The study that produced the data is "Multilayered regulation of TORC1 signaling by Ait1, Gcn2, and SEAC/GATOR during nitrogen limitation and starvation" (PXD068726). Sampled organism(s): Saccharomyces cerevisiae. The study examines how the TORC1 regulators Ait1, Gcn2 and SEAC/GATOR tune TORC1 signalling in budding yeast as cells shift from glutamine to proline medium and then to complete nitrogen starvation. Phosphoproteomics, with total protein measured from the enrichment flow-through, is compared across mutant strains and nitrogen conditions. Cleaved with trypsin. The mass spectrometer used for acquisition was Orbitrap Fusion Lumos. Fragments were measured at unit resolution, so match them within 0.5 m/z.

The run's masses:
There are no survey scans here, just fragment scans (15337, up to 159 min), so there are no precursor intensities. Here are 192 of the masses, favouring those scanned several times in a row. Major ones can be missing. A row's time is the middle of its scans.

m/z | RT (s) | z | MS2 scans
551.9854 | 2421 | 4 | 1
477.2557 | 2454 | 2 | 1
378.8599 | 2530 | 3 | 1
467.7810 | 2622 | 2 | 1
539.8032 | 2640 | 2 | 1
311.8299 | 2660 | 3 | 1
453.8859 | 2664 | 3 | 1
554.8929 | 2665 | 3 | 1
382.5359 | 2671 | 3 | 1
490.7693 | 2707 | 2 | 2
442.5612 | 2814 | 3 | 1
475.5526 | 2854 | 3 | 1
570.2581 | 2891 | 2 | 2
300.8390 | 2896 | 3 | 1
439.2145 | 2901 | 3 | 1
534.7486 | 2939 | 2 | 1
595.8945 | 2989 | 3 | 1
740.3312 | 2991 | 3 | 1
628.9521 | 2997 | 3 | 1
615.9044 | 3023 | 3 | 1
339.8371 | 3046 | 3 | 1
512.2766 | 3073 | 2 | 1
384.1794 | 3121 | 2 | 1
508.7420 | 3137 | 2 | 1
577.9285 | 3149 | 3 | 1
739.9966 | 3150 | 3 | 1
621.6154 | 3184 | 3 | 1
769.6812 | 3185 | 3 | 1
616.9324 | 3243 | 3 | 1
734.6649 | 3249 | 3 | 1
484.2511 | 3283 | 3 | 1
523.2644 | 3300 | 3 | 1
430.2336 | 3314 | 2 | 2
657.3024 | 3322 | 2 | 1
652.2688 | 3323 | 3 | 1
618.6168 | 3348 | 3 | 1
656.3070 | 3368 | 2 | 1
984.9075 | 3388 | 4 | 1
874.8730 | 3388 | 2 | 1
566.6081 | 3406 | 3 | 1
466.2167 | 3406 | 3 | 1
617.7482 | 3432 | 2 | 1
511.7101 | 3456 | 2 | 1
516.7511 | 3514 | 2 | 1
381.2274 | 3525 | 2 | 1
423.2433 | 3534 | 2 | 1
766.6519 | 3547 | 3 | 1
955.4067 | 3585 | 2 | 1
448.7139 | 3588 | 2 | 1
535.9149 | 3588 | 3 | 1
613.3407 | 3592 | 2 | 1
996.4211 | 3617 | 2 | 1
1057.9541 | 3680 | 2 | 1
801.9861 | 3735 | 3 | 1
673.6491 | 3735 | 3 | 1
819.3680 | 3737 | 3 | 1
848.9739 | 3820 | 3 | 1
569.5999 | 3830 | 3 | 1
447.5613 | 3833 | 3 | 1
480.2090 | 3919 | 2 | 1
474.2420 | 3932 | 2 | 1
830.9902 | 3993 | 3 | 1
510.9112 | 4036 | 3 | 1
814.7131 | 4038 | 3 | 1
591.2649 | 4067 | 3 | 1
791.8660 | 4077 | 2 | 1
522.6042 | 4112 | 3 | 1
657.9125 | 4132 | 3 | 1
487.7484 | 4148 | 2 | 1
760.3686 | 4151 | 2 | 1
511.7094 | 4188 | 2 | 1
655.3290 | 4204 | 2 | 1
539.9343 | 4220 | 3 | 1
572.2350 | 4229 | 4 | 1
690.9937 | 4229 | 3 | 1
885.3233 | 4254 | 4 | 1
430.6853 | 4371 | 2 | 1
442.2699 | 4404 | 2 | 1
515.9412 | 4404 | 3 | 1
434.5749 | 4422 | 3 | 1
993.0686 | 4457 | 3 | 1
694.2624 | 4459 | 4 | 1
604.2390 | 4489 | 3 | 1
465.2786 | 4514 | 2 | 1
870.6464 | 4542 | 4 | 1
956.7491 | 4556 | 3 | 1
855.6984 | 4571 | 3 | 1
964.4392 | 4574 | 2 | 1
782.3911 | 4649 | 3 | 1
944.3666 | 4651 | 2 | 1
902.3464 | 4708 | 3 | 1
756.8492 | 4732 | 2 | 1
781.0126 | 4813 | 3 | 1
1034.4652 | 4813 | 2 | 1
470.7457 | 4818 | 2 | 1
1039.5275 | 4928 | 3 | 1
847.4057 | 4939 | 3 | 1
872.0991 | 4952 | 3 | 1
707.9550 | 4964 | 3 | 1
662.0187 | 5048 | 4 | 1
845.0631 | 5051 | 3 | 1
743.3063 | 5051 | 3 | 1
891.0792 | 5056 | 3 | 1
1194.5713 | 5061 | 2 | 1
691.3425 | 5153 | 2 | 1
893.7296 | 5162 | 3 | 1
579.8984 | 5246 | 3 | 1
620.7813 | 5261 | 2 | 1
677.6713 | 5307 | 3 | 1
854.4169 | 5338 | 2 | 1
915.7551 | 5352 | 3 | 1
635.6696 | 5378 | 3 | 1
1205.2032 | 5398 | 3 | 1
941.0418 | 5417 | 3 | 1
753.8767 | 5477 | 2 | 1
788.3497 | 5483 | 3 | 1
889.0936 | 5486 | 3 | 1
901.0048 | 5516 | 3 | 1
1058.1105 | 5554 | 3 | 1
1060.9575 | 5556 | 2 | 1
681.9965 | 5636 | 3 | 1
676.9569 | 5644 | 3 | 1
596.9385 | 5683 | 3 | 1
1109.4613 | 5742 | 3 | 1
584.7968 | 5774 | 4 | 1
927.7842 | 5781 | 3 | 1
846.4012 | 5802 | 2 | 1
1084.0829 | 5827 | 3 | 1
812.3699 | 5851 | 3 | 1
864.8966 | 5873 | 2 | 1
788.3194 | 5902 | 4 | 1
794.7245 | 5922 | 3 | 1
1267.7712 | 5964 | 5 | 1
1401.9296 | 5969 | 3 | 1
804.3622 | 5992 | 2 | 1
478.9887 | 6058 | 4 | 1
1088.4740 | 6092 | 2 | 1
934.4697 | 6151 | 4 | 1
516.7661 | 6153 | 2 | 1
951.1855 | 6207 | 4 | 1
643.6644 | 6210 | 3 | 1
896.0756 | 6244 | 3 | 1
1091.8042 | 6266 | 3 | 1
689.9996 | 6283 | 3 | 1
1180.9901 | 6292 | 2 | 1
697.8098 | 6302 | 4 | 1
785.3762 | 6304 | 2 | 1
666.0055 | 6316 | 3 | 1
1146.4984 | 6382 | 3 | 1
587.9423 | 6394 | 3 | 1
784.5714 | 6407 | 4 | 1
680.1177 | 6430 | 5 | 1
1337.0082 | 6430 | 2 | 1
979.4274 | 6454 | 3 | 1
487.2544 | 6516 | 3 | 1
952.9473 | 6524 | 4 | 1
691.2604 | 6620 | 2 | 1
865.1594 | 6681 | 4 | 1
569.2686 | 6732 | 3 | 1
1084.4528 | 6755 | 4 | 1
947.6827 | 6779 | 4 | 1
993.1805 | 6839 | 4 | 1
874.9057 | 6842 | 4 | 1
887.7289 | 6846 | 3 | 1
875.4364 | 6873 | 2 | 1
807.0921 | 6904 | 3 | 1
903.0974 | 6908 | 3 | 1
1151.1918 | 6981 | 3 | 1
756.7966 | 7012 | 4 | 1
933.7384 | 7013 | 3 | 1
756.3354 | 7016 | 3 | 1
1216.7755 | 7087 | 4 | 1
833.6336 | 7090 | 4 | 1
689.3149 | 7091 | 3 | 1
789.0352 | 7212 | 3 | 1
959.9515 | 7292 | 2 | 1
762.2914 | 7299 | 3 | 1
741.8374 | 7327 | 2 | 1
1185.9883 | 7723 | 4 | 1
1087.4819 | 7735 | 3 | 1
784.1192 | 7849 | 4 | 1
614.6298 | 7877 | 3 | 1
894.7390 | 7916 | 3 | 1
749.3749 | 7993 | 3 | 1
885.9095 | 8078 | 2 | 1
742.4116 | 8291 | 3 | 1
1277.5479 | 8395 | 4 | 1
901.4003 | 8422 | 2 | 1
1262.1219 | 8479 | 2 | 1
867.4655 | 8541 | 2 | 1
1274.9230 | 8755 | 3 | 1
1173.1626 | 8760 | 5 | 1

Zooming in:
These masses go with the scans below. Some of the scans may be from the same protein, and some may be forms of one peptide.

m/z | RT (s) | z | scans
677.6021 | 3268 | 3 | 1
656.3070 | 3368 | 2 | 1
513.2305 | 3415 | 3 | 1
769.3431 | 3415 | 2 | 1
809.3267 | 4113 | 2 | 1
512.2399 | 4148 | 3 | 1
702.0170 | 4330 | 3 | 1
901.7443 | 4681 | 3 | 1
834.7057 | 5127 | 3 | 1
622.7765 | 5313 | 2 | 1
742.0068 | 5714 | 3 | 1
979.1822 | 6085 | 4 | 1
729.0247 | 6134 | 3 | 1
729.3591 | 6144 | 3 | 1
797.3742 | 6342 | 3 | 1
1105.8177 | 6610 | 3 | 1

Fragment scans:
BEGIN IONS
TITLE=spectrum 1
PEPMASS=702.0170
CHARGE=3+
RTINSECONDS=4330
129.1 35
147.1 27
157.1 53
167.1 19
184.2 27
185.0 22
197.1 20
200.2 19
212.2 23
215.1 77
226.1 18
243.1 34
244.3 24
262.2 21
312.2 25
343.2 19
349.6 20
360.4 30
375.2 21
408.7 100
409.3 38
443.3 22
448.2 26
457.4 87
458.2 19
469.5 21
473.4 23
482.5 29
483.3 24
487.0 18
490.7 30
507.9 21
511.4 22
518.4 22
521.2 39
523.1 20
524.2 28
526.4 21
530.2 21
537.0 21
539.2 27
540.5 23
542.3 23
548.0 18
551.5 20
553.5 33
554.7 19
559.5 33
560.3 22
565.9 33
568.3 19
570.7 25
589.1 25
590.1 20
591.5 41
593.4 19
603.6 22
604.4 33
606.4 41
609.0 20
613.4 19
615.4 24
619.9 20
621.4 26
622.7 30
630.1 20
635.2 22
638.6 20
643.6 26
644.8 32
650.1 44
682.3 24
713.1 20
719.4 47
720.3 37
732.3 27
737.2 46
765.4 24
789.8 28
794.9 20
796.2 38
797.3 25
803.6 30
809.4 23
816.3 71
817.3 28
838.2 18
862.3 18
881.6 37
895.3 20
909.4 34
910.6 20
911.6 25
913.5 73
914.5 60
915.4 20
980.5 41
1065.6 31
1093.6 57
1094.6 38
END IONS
Peak identities: [(129.1, "y_1-18"), (147.1, "y_1"), (157.1, "a_2"), (167.1, "b_2-18"), (457.4, "y_9^2"), (490.7, "b_9-98^2"), (521.2, "y_5"), (644.8, "b_11^2"), (719.4, "y_7"), (732.3, "y_13^2"), (816.3, "y_8"), (817.3, "y_8 isotope"), (911.6, "b_8 or y_17-98^2"), (913.5, "y_9")]
Sequence: ALNNNNRNS(+79.97)IPPPTISSSK (0.99)

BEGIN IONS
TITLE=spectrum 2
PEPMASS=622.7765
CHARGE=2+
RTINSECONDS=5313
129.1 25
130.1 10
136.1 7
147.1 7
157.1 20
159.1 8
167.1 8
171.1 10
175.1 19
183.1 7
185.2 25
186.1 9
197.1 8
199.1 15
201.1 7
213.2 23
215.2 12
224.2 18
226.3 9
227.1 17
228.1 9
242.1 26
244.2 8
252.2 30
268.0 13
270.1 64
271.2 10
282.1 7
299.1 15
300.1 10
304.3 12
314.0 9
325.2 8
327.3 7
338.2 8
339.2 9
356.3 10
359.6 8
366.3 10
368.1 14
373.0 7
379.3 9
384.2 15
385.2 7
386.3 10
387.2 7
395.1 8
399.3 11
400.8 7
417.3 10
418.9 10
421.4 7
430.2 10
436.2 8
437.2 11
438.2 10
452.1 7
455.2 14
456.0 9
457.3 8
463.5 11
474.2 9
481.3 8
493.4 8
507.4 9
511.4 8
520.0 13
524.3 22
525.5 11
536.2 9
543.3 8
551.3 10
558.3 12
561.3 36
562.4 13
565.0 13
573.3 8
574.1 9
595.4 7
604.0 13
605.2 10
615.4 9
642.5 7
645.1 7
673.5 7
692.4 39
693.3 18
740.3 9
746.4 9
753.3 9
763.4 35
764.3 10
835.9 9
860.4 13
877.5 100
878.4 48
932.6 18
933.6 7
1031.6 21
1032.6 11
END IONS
Peak identities: [(157.1, "y_1-18 or b_2-98"), (175.1, "y_1"), (227.1, "a_2"), (270.1, "b_3-98"), (304.3, "y_2"), (368.1, "b_3"), (384.2, "b_4-98"), (455.2, "b_5-98"), (474.2, "y_4"), (536.2, "b_5-17"), (543.3, "y_5-18"), (561.3, "y_5"), (562.4, "y_5 isotope"), (692.4, "y_6"), (693.3, "y_6 isotope"), (753.3, "b_7-18"), (763.4, "y_7"), (764.3, "y_7 isotope"), (860.4, "y_8-17"), (877.5, "y_8"), (878.4, "y_8 isotope")]
Sequence: S(+79.97)SINAMSAVER (0.50); or SS(+79.97)INAMSAVER (0.50)
The doubt is over which residue is modified.

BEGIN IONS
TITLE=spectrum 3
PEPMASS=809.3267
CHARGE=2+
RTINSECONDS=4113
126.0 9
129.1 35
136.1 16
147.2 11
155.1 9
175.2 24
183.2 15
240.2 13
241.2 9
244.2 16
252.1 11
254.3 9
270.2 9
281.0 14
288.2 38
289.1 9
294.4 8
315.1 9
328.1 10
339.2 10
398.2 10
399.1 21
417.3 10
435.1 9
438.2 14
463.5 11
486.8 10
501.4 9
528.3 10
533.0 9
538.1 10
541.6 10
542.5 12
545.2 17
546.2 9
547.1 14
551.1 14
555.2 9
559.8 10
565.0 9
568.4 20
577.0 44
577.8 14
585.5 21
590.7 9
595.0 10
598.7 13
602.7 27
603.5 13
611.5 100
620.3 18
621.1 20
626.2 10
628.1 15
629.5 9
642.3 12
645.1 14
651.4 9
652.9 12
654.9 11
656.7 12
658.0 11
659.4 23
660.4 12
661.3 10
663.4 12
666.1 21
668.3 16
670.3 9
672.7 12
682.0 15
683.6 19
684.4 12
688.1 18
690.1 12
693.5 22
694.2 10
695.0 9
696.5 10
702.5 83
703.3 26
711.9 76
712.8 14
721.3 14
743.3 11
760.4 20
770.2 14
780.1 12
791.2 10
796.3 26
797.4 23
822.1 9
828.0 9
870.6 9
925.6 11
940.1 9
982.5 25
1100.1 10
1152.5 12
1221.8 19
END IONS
Peak identities: [(175.2, "y_1"), (183.2, "b_2-98"), (270.2, "b_3-98 or y_2-18"), (281.0, "b_2"), (288.2, "y_2"), (417.3, "y_3"), (538.1, "b_5-98"), (545.2, "y_4"), (577.0, "y_10-98^2"), (642.3, "y_5-17"), (659.4, "y_5"), (660.4, "y_5 isotope"), (760.4, "parent-98^2"), (796.3, "y_6"), (822.1, "b_7"), (925.6, "y_7"), (982.5, "y_8"), (1152.5, "y_10-98")]
Sequence: S(+79.97)LSST(+79.97)GEHNQELR (0.45); or S(+79.97)LSS(+79.97)TGEHNQELR (0.30); or SLS(+79.97)ST(+79.97)GEHNQELR (0.10); or SLS(+79.97)S(+79.97)TGEHNQELR (0.10)
The doubt is over which residue is modified.

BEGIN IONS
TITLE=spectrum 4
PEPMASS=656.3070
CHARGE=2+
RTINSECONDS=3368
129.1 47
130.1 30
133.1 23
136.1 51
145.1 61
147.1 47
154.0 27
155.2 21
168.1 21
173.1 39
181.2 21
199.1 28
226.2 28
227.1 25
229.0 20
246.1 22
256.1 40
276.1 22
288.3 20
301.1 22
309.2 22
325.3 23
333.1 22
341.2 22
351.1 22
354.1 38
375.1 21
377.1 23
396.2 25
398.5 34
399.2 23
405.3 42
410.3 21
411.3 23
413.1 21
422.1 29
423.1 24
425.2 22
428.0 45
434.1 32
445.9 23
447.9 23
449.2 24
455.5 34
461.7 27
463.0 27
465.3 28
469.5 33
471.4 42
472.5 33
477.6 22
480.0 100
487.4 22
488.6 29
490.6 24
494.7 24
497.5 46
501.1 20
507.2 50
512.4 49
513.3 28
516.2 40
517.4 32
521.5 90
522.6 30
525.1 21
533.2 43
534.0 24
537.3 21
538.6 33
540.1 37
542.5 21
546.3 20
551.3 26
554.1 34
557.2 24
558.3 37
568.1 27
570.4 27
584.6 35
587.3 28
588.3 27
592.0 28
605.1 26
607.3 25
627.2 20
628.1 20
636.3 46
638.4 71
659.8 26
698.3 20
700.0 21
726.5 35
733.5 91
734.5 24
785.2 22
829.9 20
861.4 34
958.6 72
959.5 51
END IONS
Peak identities: [(129.1, "y_1-18"), (145.1, "a_2"), (147.1, "y_1"), (173.1, "b_2"), (256.1, "b_3-98"), (354.1, "b_3"), (405.3, "y_4"), (480.0, "y_9^2"), (533.2, "y_5"), (551.3, "a_5"), (570.4, "y_10^2"), (733.5, "y_7"), (734.5, "y_7 isotope"), (861.4, "y_8"), (958.6, "y_9"), (959.5, "y_9 isotope")]
Sequence: TAT(+79.97)PQSLQGSNK (0.98)

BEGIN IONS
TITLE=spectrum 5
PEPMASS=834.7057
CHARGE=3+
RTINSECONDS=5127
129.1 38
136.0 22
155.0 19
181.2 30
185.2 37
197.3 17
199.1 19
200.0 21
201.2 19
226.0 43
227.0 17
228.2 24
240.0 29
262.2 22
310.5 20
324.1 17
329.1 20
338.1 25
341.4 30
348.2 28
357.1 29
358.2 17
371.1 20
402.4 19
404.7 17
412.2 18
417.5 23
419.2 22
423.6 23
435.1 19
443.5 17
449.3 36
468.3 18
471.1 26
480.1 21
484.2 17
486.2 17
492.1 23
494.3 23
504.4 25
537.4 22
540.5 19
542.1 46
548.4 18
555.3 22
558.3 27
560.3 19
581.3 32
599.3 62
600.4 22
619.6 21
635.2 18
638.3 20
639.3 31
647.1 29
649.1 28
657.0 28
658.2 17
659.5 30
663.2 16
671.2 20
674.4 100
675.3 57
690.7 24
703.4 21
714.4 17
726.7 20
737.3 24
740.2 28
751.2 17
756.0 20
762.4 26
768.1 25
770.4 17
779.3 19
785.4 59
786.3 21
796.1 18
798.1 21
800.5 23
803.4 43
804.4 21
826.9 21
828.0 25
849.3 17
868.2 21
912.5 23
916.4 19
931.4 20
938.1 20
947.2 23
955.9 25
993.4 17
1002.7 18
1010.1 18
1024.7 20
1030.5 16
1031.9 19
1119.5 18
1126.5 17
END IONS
Peak identities: [(129.1, "y_1-18"), (348.2, "y_3"), (419.2, "b_4"), (449.3, "y_4"), (548.4, "b_5"), (638.3, "y_12^2"), (663.2, "b_6"), (674.4, "y_6"), (675.3, "y_6 isotope"), (737.3, "y_14^2"), (803.4, "y_7"), (804.4, "y_7 isotope"), (916.4, "y_8"), (1030.5, "y_9")]
Sequence: LGM(+15.99)TEDSPT(+79.97)PTASSNIEPQTSNK with an M+1 precursor (0.45); or LGM(+15.99)TEDS(+79.97)PTPTASSNIEPQTSNK with an M+1 precursor (0.30); or LGM(+15.99)TEDSPTPTASS(+79.97)NIEPQTSNK with an M+1 precursor (0.10); or LGM(+15.99)TEDSPTPTAS(+79.97)SNIEPQTSNK with an M+1 precursor (0.05)
The doubt is over which residue is modified.

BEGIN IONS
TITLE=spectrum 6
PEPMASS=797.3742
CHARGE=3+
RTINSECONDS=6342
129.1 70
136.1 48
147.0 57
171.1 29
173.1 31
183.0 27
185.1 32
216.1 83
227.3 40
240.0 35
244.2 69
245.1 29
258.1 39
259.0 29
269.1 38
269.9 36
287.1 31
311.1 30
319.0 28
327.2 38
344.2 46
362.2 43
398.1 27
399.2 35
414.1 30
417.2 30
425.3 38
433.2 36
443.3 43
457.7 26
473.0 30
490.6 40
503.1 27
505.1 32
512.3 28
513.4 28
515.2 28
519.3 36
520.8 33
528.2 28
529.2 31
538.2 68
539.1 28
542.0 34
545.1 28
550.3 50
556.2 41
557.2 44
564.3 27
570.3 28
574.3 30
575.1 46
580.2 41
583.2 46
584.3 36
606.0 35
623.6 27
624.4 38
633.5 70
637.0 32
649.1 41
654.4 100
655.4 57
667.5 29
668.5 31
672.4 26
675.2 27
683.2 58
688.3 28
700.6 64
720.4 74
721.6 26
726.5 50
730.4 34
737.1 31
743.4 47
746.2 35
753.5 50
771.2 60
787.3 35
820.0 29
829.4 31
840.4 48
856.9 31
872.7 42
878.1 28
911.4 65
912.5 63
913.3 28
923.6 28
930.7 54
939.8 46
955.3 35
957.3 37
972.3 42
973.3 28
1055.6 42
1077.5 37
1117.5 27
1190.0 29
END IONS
Peak identities: [(147.0, "y_1"), (216.1, "b_2"), (244.2, "y_2"), (287.1, "b_3"), (344.2, "b_4"), (443.3, "b_5"), (512.3, "y_4"), (528.2, "y_10^2 or a_6"), (556.2, "b_6 or y_6-98"), (583.2, "y_5"), (654.4, "y_6"), (668.5, "b_14^2"), (753.5, "y_7"), (840.4, "y_8"), (1055.6, "y_10"), (1117.5, "b_12")]
Sequence: NTAGVLTSSN(+0.98)GNFATNSVAAS(+79.97)TPK (0.65); or NTAGVLTSSNGN(+0.98)FATNSVAAS(+79.97)TPK (0.25)

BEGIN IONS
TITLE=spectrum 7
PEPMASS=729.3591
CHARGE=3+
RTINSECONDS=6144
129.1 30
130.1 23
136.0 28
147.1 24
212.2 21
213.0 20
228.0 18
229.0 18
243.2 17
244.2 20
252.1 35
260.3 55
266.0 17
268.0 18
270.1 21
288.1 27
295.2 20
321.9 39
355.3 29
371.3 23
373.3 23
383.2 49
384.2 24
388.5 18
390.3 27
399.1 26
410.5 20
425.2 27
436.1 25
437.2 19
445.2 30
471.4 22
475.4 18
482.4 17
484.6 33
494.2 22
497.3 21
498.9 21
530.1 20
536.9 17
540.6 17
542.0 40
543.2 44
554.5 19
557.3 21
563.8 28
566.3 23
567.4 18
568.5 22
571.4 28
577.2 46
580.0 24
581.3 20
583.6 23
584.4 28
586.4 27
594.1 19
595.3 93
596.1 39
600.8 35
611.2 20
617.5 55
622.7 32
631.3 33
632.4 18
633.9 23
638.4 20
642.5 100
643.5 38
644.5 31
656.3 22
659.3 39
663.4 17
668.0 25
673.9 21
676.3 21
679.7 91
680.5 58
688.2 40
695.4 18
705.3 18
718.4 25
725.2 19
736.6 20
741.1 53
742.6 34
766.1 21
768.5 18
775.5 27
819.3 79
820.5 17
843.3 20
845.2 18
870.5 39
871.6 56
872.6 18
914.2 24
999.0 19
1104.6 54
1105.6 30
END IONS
Peak identities: [(129.1, "y_1-18"), (147.1, "y_1"), (243.2, "y_2-17"), (244.2, "b_2"), (260.3, "y_2"), (321.9, "y_6^2"), (355.3, "y_3-18"), (373.3, "y_3"), (410.5, "b_8^2"), (530.1, "b_5"), (600.8, "y_11^2"), (642.5, "y_6"), (643.5, "y_6 isotope"), (673.9, "b_13-98^2"), (819.3, "b_8"), (870.5, "y_8"), (871.6, "b_16^2")]
Sequence: SRASQSSDS(+79.97)ESIEVPTAILK with an M+1 precursor (0.70); or SRASQSSDSES(+79.97)IEVPTAILK with an M+1 precursor (0.20); or SRASQSS(+79.97)DSESIEVPTAILK with an M+1 precursor (0.05)
The doubt is over which residue is modified.

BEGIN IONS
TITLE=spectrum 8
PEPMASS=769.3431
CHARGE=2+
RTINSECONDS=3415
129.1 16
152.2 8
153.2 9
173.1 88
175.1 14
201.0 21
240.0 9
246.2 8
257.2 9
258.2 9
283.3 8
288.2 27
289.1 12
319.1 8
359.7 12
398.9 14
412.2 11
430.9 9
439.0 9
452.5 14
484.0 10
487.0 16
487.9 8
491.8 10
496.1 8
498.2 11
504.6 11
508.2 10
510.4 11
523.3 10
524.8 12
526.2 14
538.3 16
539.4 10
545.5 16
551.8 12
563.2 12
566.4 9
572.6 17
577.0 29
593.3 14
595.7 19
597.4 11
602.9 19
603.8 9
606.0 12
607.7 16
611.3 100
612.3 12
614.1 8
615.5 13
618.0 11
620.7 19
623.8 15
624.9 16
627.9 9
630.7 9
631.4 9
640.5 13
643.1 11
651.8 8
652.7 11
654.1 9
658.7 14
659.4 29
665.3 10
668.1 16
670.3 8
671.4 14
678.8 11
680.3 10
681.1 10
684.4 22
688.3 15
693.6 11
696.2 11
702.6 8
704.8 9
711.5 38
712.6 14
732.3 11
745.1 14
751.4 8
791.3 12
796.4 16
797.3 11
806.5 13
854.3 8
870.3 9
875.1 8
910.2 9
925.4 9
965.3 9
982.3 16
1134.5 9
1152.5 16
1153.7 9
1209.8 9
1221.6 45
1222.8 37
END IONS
Peak identities: [(173.1, "a_2"), (175.1, "y_1"), (201.0, "b_2"), (288.2, "b_3 or y_2"), (491.8, "y_8^2"), (659.4, "y_5"), (796.4, "y_6"), (925.4, "y_7"), (1152.5, "y_10-98 or b_11-98")]
Sequence: SLSST(+79.97)GEHNQELR (0.40); or SLSS(+79.97)TGEHNQELR (0.40); or SLS(+79.97)STGEHNQELR (0.15)
The doubt is over which residue is modified.

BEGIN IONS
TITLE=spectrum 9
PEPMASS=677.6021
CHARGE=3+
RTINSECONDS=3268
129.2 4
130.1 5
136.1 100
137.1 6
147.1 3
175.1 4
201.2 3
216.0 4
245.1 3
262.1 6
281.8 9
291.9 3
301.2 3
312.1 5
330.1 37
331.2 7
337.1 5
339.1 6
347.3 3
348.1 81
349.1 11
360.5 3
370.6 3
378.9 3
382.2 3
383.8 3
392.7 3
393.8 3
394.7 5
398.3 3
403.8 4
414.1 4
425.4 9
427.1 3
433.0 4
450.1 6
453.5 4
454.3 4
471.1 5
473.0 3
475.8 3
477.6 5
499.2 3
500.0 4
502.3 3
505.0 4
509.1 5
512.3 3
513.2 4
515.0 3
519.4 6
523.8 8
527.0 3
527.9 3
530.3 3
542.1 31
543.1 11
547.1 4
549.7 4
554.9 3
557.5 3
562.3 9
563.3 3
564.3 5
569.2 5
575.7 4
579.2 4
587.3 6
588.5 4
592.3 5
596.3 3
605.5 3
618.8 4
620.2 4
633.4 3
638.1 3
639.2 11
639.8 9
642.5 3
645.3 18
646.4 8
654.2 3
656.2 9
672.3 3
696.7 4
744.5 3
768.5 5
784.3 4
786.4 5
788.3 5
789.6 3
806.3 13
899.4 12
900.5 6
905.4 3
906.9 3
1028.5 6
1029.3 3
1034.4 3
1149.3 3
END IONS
Peak identities: [(129.2, "a_1"), (136.1, "Imm-Y"), (175.1, "y_1"), (262.1, "y_2"), (281.8, "y_4^2"), (425.4, "y_3"), (530.3, "b_4"), (562.3, "y_4"), (563.3, "y_4 isotope"), (639.2, "y_10^2"), (645.3, "parent-98^3"), (656.2, "b_6-98"), (784.3, "b_7-98"), (806.3, "y_6"), (899.4, "b_8-98"), (900.5, "b_8-98 isotope"), (905.4, "y_7"), (1028.5, "b_9-98"), (1029.3, "b_9-98 isotope")]
Sequence: REDES(+79.97)GQDEVEDHYSR (0.99)

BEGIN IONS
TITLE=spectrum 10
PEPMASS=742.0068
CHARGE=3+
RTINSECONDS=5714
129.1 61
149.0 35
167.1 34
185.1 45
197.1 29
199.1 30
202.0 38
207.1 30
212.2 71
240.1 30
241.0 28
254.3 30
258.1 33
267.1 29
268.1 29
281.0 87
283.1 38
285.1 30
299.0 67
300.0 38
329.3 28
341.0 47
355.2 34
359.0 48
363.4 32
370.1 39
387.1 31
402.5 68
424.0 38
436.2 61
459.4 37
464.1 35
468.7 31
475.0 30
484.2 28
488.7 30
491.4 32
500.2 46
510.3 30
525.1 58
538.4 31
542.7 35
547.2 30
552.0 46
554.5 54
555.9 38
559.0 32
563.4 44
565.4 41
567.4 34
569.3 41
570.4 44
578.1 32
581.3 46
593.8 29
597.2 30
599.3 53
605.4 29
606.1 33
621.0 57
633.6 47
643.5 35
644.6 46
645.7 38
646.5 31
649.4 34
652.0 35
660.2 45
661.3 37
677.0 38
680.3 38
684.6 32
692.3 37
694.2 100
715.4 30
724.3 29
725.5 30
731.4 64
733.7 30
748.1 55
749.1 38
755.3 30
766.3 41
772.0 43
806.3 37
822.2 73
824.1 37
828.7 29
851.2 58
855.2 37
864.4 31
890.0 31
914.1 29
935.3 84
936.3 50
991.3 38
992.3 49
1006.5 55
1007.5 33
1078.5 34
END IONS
Peak identities: [(129.1, "y_1-18"), (436.2, "y_4"), (538.4, "b_10^2"), (644.6, "b_13^2"), (680.3, "y_13^2"), (694.2, "y_6"), (724.3, "y_14^2"), (822.2, "y_7"), (828.7, "y_16^2"), (864.4, "b_8"), (935.3, "y_8"), (936.3, "y_8 isotope"), (1006.5, "y_9"), (1007.5, "y_9 isotope")]
Sequence: NTSS(+79.97)PPISPNAAAIQEEDSSK with an M+1 precursor (0.50); or NTS(+79.97)SPPISPNAAAIQEEDSSK with an M+1 precursor (0.15); or NTSSPPIS(+79.97)PNAAAIQEEDSSK with an M+1 precursor (0.10); or NT(+79.97)SSPPISPNAAAIQEEDSSK with an M+1 precursor (0.10)
The doubt is over which residue is modified.

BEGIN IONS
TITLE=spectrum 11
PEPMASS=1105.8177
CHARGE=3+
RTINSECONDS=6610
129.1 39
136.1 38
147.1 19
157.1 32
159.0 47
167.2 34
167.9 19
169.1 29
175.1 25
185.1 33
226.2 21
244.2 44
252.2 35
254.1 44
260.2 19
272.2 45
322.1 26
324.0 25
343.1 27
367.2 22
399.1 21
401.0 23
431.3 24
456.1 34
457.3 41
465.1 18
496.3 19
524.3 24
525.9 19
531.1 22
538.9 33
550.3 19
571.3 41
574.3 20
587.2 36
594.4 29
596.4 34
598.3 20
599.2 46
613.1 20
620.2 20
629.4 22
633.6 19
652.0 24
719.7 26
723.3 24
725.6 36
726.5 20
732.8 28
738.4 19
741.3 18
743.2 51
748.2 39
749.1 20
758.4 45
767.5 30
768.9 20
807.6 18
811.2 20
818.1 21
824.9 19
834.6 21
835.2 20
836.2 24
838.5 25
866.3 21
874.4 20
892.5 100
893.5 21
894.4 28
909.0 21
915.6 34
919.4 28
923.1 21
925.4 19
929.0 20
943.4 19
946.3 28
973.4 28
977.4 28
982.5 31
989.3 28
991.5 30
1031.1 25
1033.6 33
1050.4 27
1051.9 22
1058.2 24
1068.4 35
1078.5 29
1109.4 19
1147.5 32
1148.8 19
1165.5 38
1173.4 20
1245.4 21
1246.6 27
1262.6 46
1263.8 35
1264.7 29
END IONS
Peak identities: [(157.1, "y_1-18"), (159.0, "Imm-W"), (175.1, "y_1"), (252.2, "b_2"), (399.1, "b_3"), (456.1, "b_4"), (496.3, "y_11^2"), (550.3, "y_6"), (587.2, "b_5"), (748.2, "y_8"), (749.1, "y_8 isotope"), (767.5, "y_17^2"), (824.9, "y_18^2"), (835.2, "y_9"), (874.4, "y_10-18"), (892.5, "y_10"), (893.5, "y_10 isotope"), (991.5, "y_11"), (1078.5, "y_12"), (1165.5, "y_13"), (1262.6, "y_14")]
Sequence: HNFGMSSPASS(+79.97)PVTWDPSSPSSVGSPTSGSGSR with an M+1 precursor (0.35); or HNFGMSS(+79.97)PASSPVTWDPSSPSSVGSPTSGSGSR with an M+1 precursor (0.30); or HNFGMSSPAS(+79.97)SPVTWDPSSPSSVGSPTSGSGSR with an M+1 precursor (0.20); or HNFGMS(+79.97)SPASSPVTWDPSSPSSVGSPTSGSGSR with an M+1 precursor (0.10)
The doubt is over which residue is modified.

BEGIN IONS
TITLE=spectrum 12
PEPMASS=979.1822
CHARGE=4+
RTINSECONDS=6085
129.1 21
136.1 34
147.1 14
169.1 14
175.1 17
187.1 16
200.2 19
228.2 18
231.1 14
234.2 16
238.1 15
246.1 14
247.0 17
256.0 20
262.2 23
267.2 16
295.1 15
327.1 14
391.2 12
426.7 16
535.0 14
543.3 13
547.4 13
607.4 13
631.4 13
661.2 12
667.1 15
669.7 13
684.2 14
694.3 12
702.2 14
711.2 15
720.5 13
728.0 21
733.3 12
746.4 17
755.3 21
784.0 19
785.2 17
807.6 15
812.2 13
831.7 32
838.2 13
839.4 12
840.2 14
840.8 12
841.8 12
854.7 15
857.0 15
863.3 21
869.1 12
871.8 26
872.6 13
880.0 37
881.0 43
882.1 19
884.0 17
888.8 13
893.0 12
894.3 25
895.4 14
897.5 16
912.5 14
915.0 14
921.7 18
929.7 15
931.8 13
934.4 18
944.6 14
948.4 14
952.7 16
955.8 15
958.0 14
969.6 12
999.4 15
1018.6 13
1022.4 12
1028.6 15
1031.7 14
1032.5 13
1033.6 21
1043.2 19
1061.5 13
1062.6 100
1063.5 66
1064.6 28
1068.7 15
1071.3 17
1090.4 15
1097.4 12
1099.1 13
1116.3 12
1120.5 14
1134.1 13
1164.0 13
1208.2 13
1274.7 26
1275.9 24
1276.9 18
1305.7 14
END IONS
Peak identities: [(175.1, "y_1"), (187.1, "b_2"), (391.2, "y_3"), (607.4, "y_5"), (694.3, "y_6"), (807.6, "y_7"), (894.3, "y_8"), (895.4, "y_8 isotope"), (1062.6, "y_10"), (1063.5, "y_10 isotope"), (1274.7, "y_12"), (1275.9, "y_12 isotope")]
Sequence: VSSAFNITDENSGESGGKGEIKS(+79.97)PS(+79.97)PDPASLSSESER with an M+1 precursor (0.20); or VSSAFNITDENSGES(+79.97)GGKGEIKSPS(+79.97)PDPASLSSESER with an M+1 precursor (0.15); or VSSAFNITDENSGES(+79.97)GGKGEIKS(+79.97)PSPDPASLSSESER with an M+1 precursor (0.10); or VSSAFNITDENS(+79.97)GESGGKGEIKSPS(+79.97)PDPASLSSESER with an M+1 precursor (0.05); or other (0.50)
The doubt is over which residue is modified.

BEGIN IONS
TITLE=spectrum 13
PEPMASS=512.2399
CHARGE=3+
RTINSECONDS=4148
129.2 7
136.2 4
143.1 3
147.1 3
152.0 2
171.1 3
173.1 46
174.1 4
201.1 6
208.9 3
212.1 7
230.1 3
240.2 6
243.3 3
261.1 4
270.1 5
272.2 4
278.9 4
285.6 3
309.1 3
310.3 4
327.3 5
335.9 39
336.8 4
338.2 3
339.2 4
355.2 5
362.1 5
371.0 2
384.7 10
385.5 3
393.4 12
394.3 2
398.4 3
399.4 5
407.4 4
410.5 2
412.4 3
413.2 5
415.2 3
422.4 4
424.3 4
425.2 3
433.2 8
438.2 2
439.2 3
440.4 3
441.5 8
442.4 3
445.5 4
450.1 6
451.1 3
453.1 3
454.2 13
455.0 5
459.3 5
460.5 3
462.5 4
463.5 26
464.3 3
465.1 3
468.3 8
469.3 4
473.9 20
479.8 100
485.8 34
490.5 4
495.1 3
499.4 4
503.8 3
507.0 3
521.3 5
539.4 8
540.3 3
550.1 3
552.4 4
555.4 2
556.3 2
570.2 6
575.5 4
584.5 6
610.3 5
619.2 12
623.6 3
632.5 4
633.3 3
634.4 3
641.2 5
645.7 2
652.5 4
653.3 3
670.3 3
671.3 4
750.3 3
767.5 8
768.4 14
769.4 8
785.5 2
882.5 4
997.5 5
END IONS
Peak identities: [(147.1, "y_1"), (173.1, "a_2"), (201.1, "b_2"), (261.1, "y_2"), (270.1, "b_3-98"), (384.7, "y_7^2"), (433.2, "y_4"), (441.5, "y_8^2"), (479.8, "parent-98^3"), (570.2, "y_5"), (619.2, "y_12-98^2"), (671.3, "y_6"), (768.4, "y_7"), (769.4, "y_7 isotope"), (882.5, "y_8"), (997.5, "y_9")]
Sequence: SLS(+79.97)GIDNPTHATNK (0.95)

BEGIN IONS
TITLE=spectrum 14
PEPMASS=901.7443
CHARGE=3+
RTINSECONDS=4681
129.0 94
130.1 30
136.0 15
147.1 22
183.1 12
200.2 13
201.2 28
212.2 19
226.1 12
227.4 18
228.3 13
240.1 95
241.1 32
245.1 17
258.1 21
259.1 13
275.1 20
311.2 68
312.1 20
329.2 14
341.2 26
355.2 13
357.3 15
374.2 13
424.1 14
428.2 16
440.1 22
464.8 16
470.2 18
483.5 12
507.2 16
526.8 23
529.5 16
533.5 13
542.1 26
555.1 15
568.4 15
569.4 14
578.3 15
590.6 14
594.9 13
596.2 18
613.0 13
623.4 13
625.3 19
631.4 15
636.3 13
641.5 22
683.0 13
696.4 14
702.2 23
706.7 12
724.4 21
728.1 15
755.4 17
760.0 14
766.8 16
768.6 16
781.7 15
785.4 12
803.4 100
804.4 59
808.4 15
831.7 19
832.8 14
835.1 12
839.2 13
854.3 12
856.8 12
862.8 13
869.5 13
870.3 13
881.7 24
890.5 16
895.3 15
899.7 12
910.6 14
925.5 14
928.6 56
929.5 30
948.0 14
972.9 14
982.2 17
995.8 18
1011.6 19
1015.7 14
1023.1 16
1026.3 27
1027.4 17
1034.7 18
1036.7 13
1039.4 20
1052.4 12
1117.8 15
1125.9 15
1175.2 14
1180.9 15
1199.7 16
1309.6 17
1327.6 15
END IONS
Peak identities: -
Sequence: none found

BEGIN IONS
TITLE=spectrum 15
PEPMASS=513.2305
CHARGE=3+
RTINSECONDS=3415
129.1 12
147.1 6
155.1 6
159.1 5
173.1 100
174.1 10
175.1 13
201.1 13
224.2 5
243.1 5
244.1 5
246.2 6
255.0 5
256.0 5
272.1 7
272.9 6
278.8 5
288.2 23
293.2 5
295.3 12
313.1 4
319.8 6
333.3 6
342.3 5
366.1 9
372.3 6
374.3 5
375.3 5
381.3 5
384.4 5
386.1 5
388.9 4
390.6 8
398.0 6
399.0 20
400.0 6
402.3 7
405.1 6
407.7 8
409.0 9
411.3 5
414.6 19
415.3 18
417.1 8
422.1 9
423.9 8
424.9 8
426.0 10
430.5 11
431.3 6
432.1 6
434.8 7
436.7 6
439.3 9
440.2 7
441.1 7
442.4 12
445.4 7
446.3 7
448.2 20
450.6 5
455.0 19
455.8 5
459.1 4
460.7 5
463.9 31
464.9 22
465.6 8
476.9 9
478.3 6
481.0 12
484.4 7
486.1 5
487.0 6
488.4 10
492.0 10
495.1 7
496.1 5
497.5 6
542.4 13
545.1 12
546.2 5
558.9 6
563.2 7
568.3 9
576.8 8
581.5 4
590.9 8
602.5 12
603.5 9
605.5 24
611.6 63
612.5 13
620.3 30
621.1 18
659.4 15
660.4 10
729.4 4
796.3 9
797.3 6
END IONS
Peak identities: [(173.1, "a_2"), (175.1, "y_1"), (201.1, "b_2"), (288.2, "y_2"), (399.0, "y_6^2"), (448.2, "b_9-98^2"), (481.0, "parent-98^3"), (488.4, "b_9-18^2"), (492.0, "y_8^2"), (542.4, "y_9^2"), (620.3, "y_11-98^2"), (659.4, "y_5"), (796.3, "y_6"), (797.3, "y_6 isotope")]
Sequence: SLSS(+79.97)TGEHNQELR (0.55); or SLS(+79.97)STGEHNQELR (0.40); or SLSST(+79.97)GEHNQELR (0.05)
The doubt is over which residue is modified.

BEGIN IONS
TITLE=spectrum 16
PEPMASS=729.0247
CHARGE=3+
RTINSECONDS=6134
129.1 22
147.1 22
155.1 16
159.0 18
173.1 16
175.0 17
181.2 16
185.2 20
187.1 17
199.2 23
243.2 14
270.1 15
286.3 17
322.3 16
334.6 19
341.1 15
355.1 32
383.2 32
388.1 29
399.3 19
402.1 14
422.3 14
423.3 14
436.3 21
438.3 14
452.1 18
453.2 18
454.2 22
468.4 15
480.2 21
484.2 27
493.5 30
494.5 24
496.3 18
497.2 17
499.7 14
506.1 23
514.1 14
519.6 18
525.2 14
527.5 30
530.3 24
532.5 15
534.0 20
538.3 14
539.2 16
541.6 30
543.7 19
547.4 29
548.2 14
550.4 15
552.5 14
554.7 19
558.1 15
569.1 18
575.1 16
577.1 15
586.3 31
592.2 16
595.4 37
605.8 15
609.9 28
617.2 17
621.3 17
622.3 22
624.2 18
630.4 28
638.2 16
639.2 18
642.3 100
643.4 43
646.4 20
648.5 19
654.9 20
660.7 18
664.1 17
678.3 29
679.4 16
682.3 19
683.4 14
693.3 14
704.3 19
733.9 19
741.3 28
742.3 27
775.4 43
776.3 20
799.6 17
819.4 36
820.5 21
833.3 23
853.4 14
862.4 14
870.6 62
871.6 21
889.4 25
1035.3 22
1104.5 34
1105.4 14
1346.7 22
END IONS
Peak identities: [(129.1, "y_1-18"), (147.1, "y_1"), (530.3, "b_5"), (617.2, "b_6"), (642.3, "y_6"), (643.4, "y_6 isotope"), (704.3, "b_7"), (741.3, "y_13^2"), (819.4, "b_8"), (820.5, "b_8 isotope"), (870.6, "y_8"), (889.4, "b_9-17"), (1104.5, "b_11-98"), (1105.4, "b_11-98 isotope")]
Sequence: SRASQSSDSES(+79.97)IEVPTAILK (0.60); or SRASQSSDS(+79.97)ESIEVPTAILK (0.35)
The doubt is over which residue is modified.

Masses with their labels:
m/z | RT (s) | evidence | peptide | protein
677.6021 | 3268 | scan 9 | REDES(+79.97)GQDEVEDHYSR | GIS4
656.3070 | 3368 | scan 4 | TAT(+79.97)PQSLQGSNK | VPS13
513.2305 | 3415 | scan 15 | SLSS(+79.97)TGEHNQELR (site uncertain) | NPR3
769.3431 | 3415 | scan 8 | SLSST(+79.97)GEHNQELR (site uncertain) | NPR3
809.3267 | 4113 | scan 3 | S(+79.97)LSST(+79.97)GEHNQELR (site uncertain) | NPR3
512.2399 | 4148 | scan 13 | SLS(+79.97)GIDNPTHATNK | GIS4
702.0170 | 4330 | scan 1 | ALNNNNRNS(+79.97)IPPPTISSSK | GIS4
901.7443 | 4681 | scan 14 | not assigned | -
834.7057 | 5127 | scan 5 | LGM(+15.99)TEDSPT(+79.97)PTASSNIEPQTSNK with an M+1 precursor (site uncertain) | VPS13
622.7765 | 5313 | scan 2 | S(+79.97)SINAMSAVER (site uncertain) | GIS4
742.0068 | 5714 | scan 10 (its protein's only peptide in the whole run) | NTSS(+79.97)PPISPNAAAIQEEDSSK with an M+1 precursor (site uncertain) | PEA2 (rests on one peptide)
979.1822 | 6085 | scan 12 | VSSAFNITDENSGESGGKGEIKS(+79.97)PS(+79.97)PDPASLSSESER with an M+1 precursor (only a guess) | VPS13, if the peptide is right
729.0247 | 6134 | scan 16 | SRASQSSDSES(+79.97)IEVPTAILK (site uncertain) | VPS13
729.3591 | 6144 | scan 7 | SRASQSSDS(+79.97)ESIEVPTAILK with an M+1 precursor (site uncertain) | VPS13
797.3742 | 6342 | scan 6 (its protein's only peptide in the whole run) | NTAGVLTSSN(+0.98)GNFATNSVAAS(+79.97)TPK (uncertain) | USV1 (rests on one peptide)
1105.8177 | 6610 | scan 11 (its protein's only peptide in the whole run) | HNFGMSSPASS(+79.97)PVTWDPSSPSSVGSPTSGSGSR with an M+1 precursor (site uncertain) | PEA2 (rests on one peptide)

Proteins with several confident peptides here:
- Scans 1, 2, 9 and 13: 4 peptides of Protein GIS4 (GIS4, Q04233). These scans cover residues 145-163, 300-315, 707-717 and 729-742 of its 774 residues.
- Scans 4, 5, 7 and 16: 3 peptides of Intermembrane lipid transfer protein VPS13 (VPS13, Q07878). These scans cover residues 430-452, 1377-1388 and 1721-1740 of its 3144 residues. Scan 12 may belong here too.
- Scans 10 and 11: 2 peptides of Protein PEA2 (PEA2, P40091). These scans cover residues 223-243 and 327-359 of its 420 residues.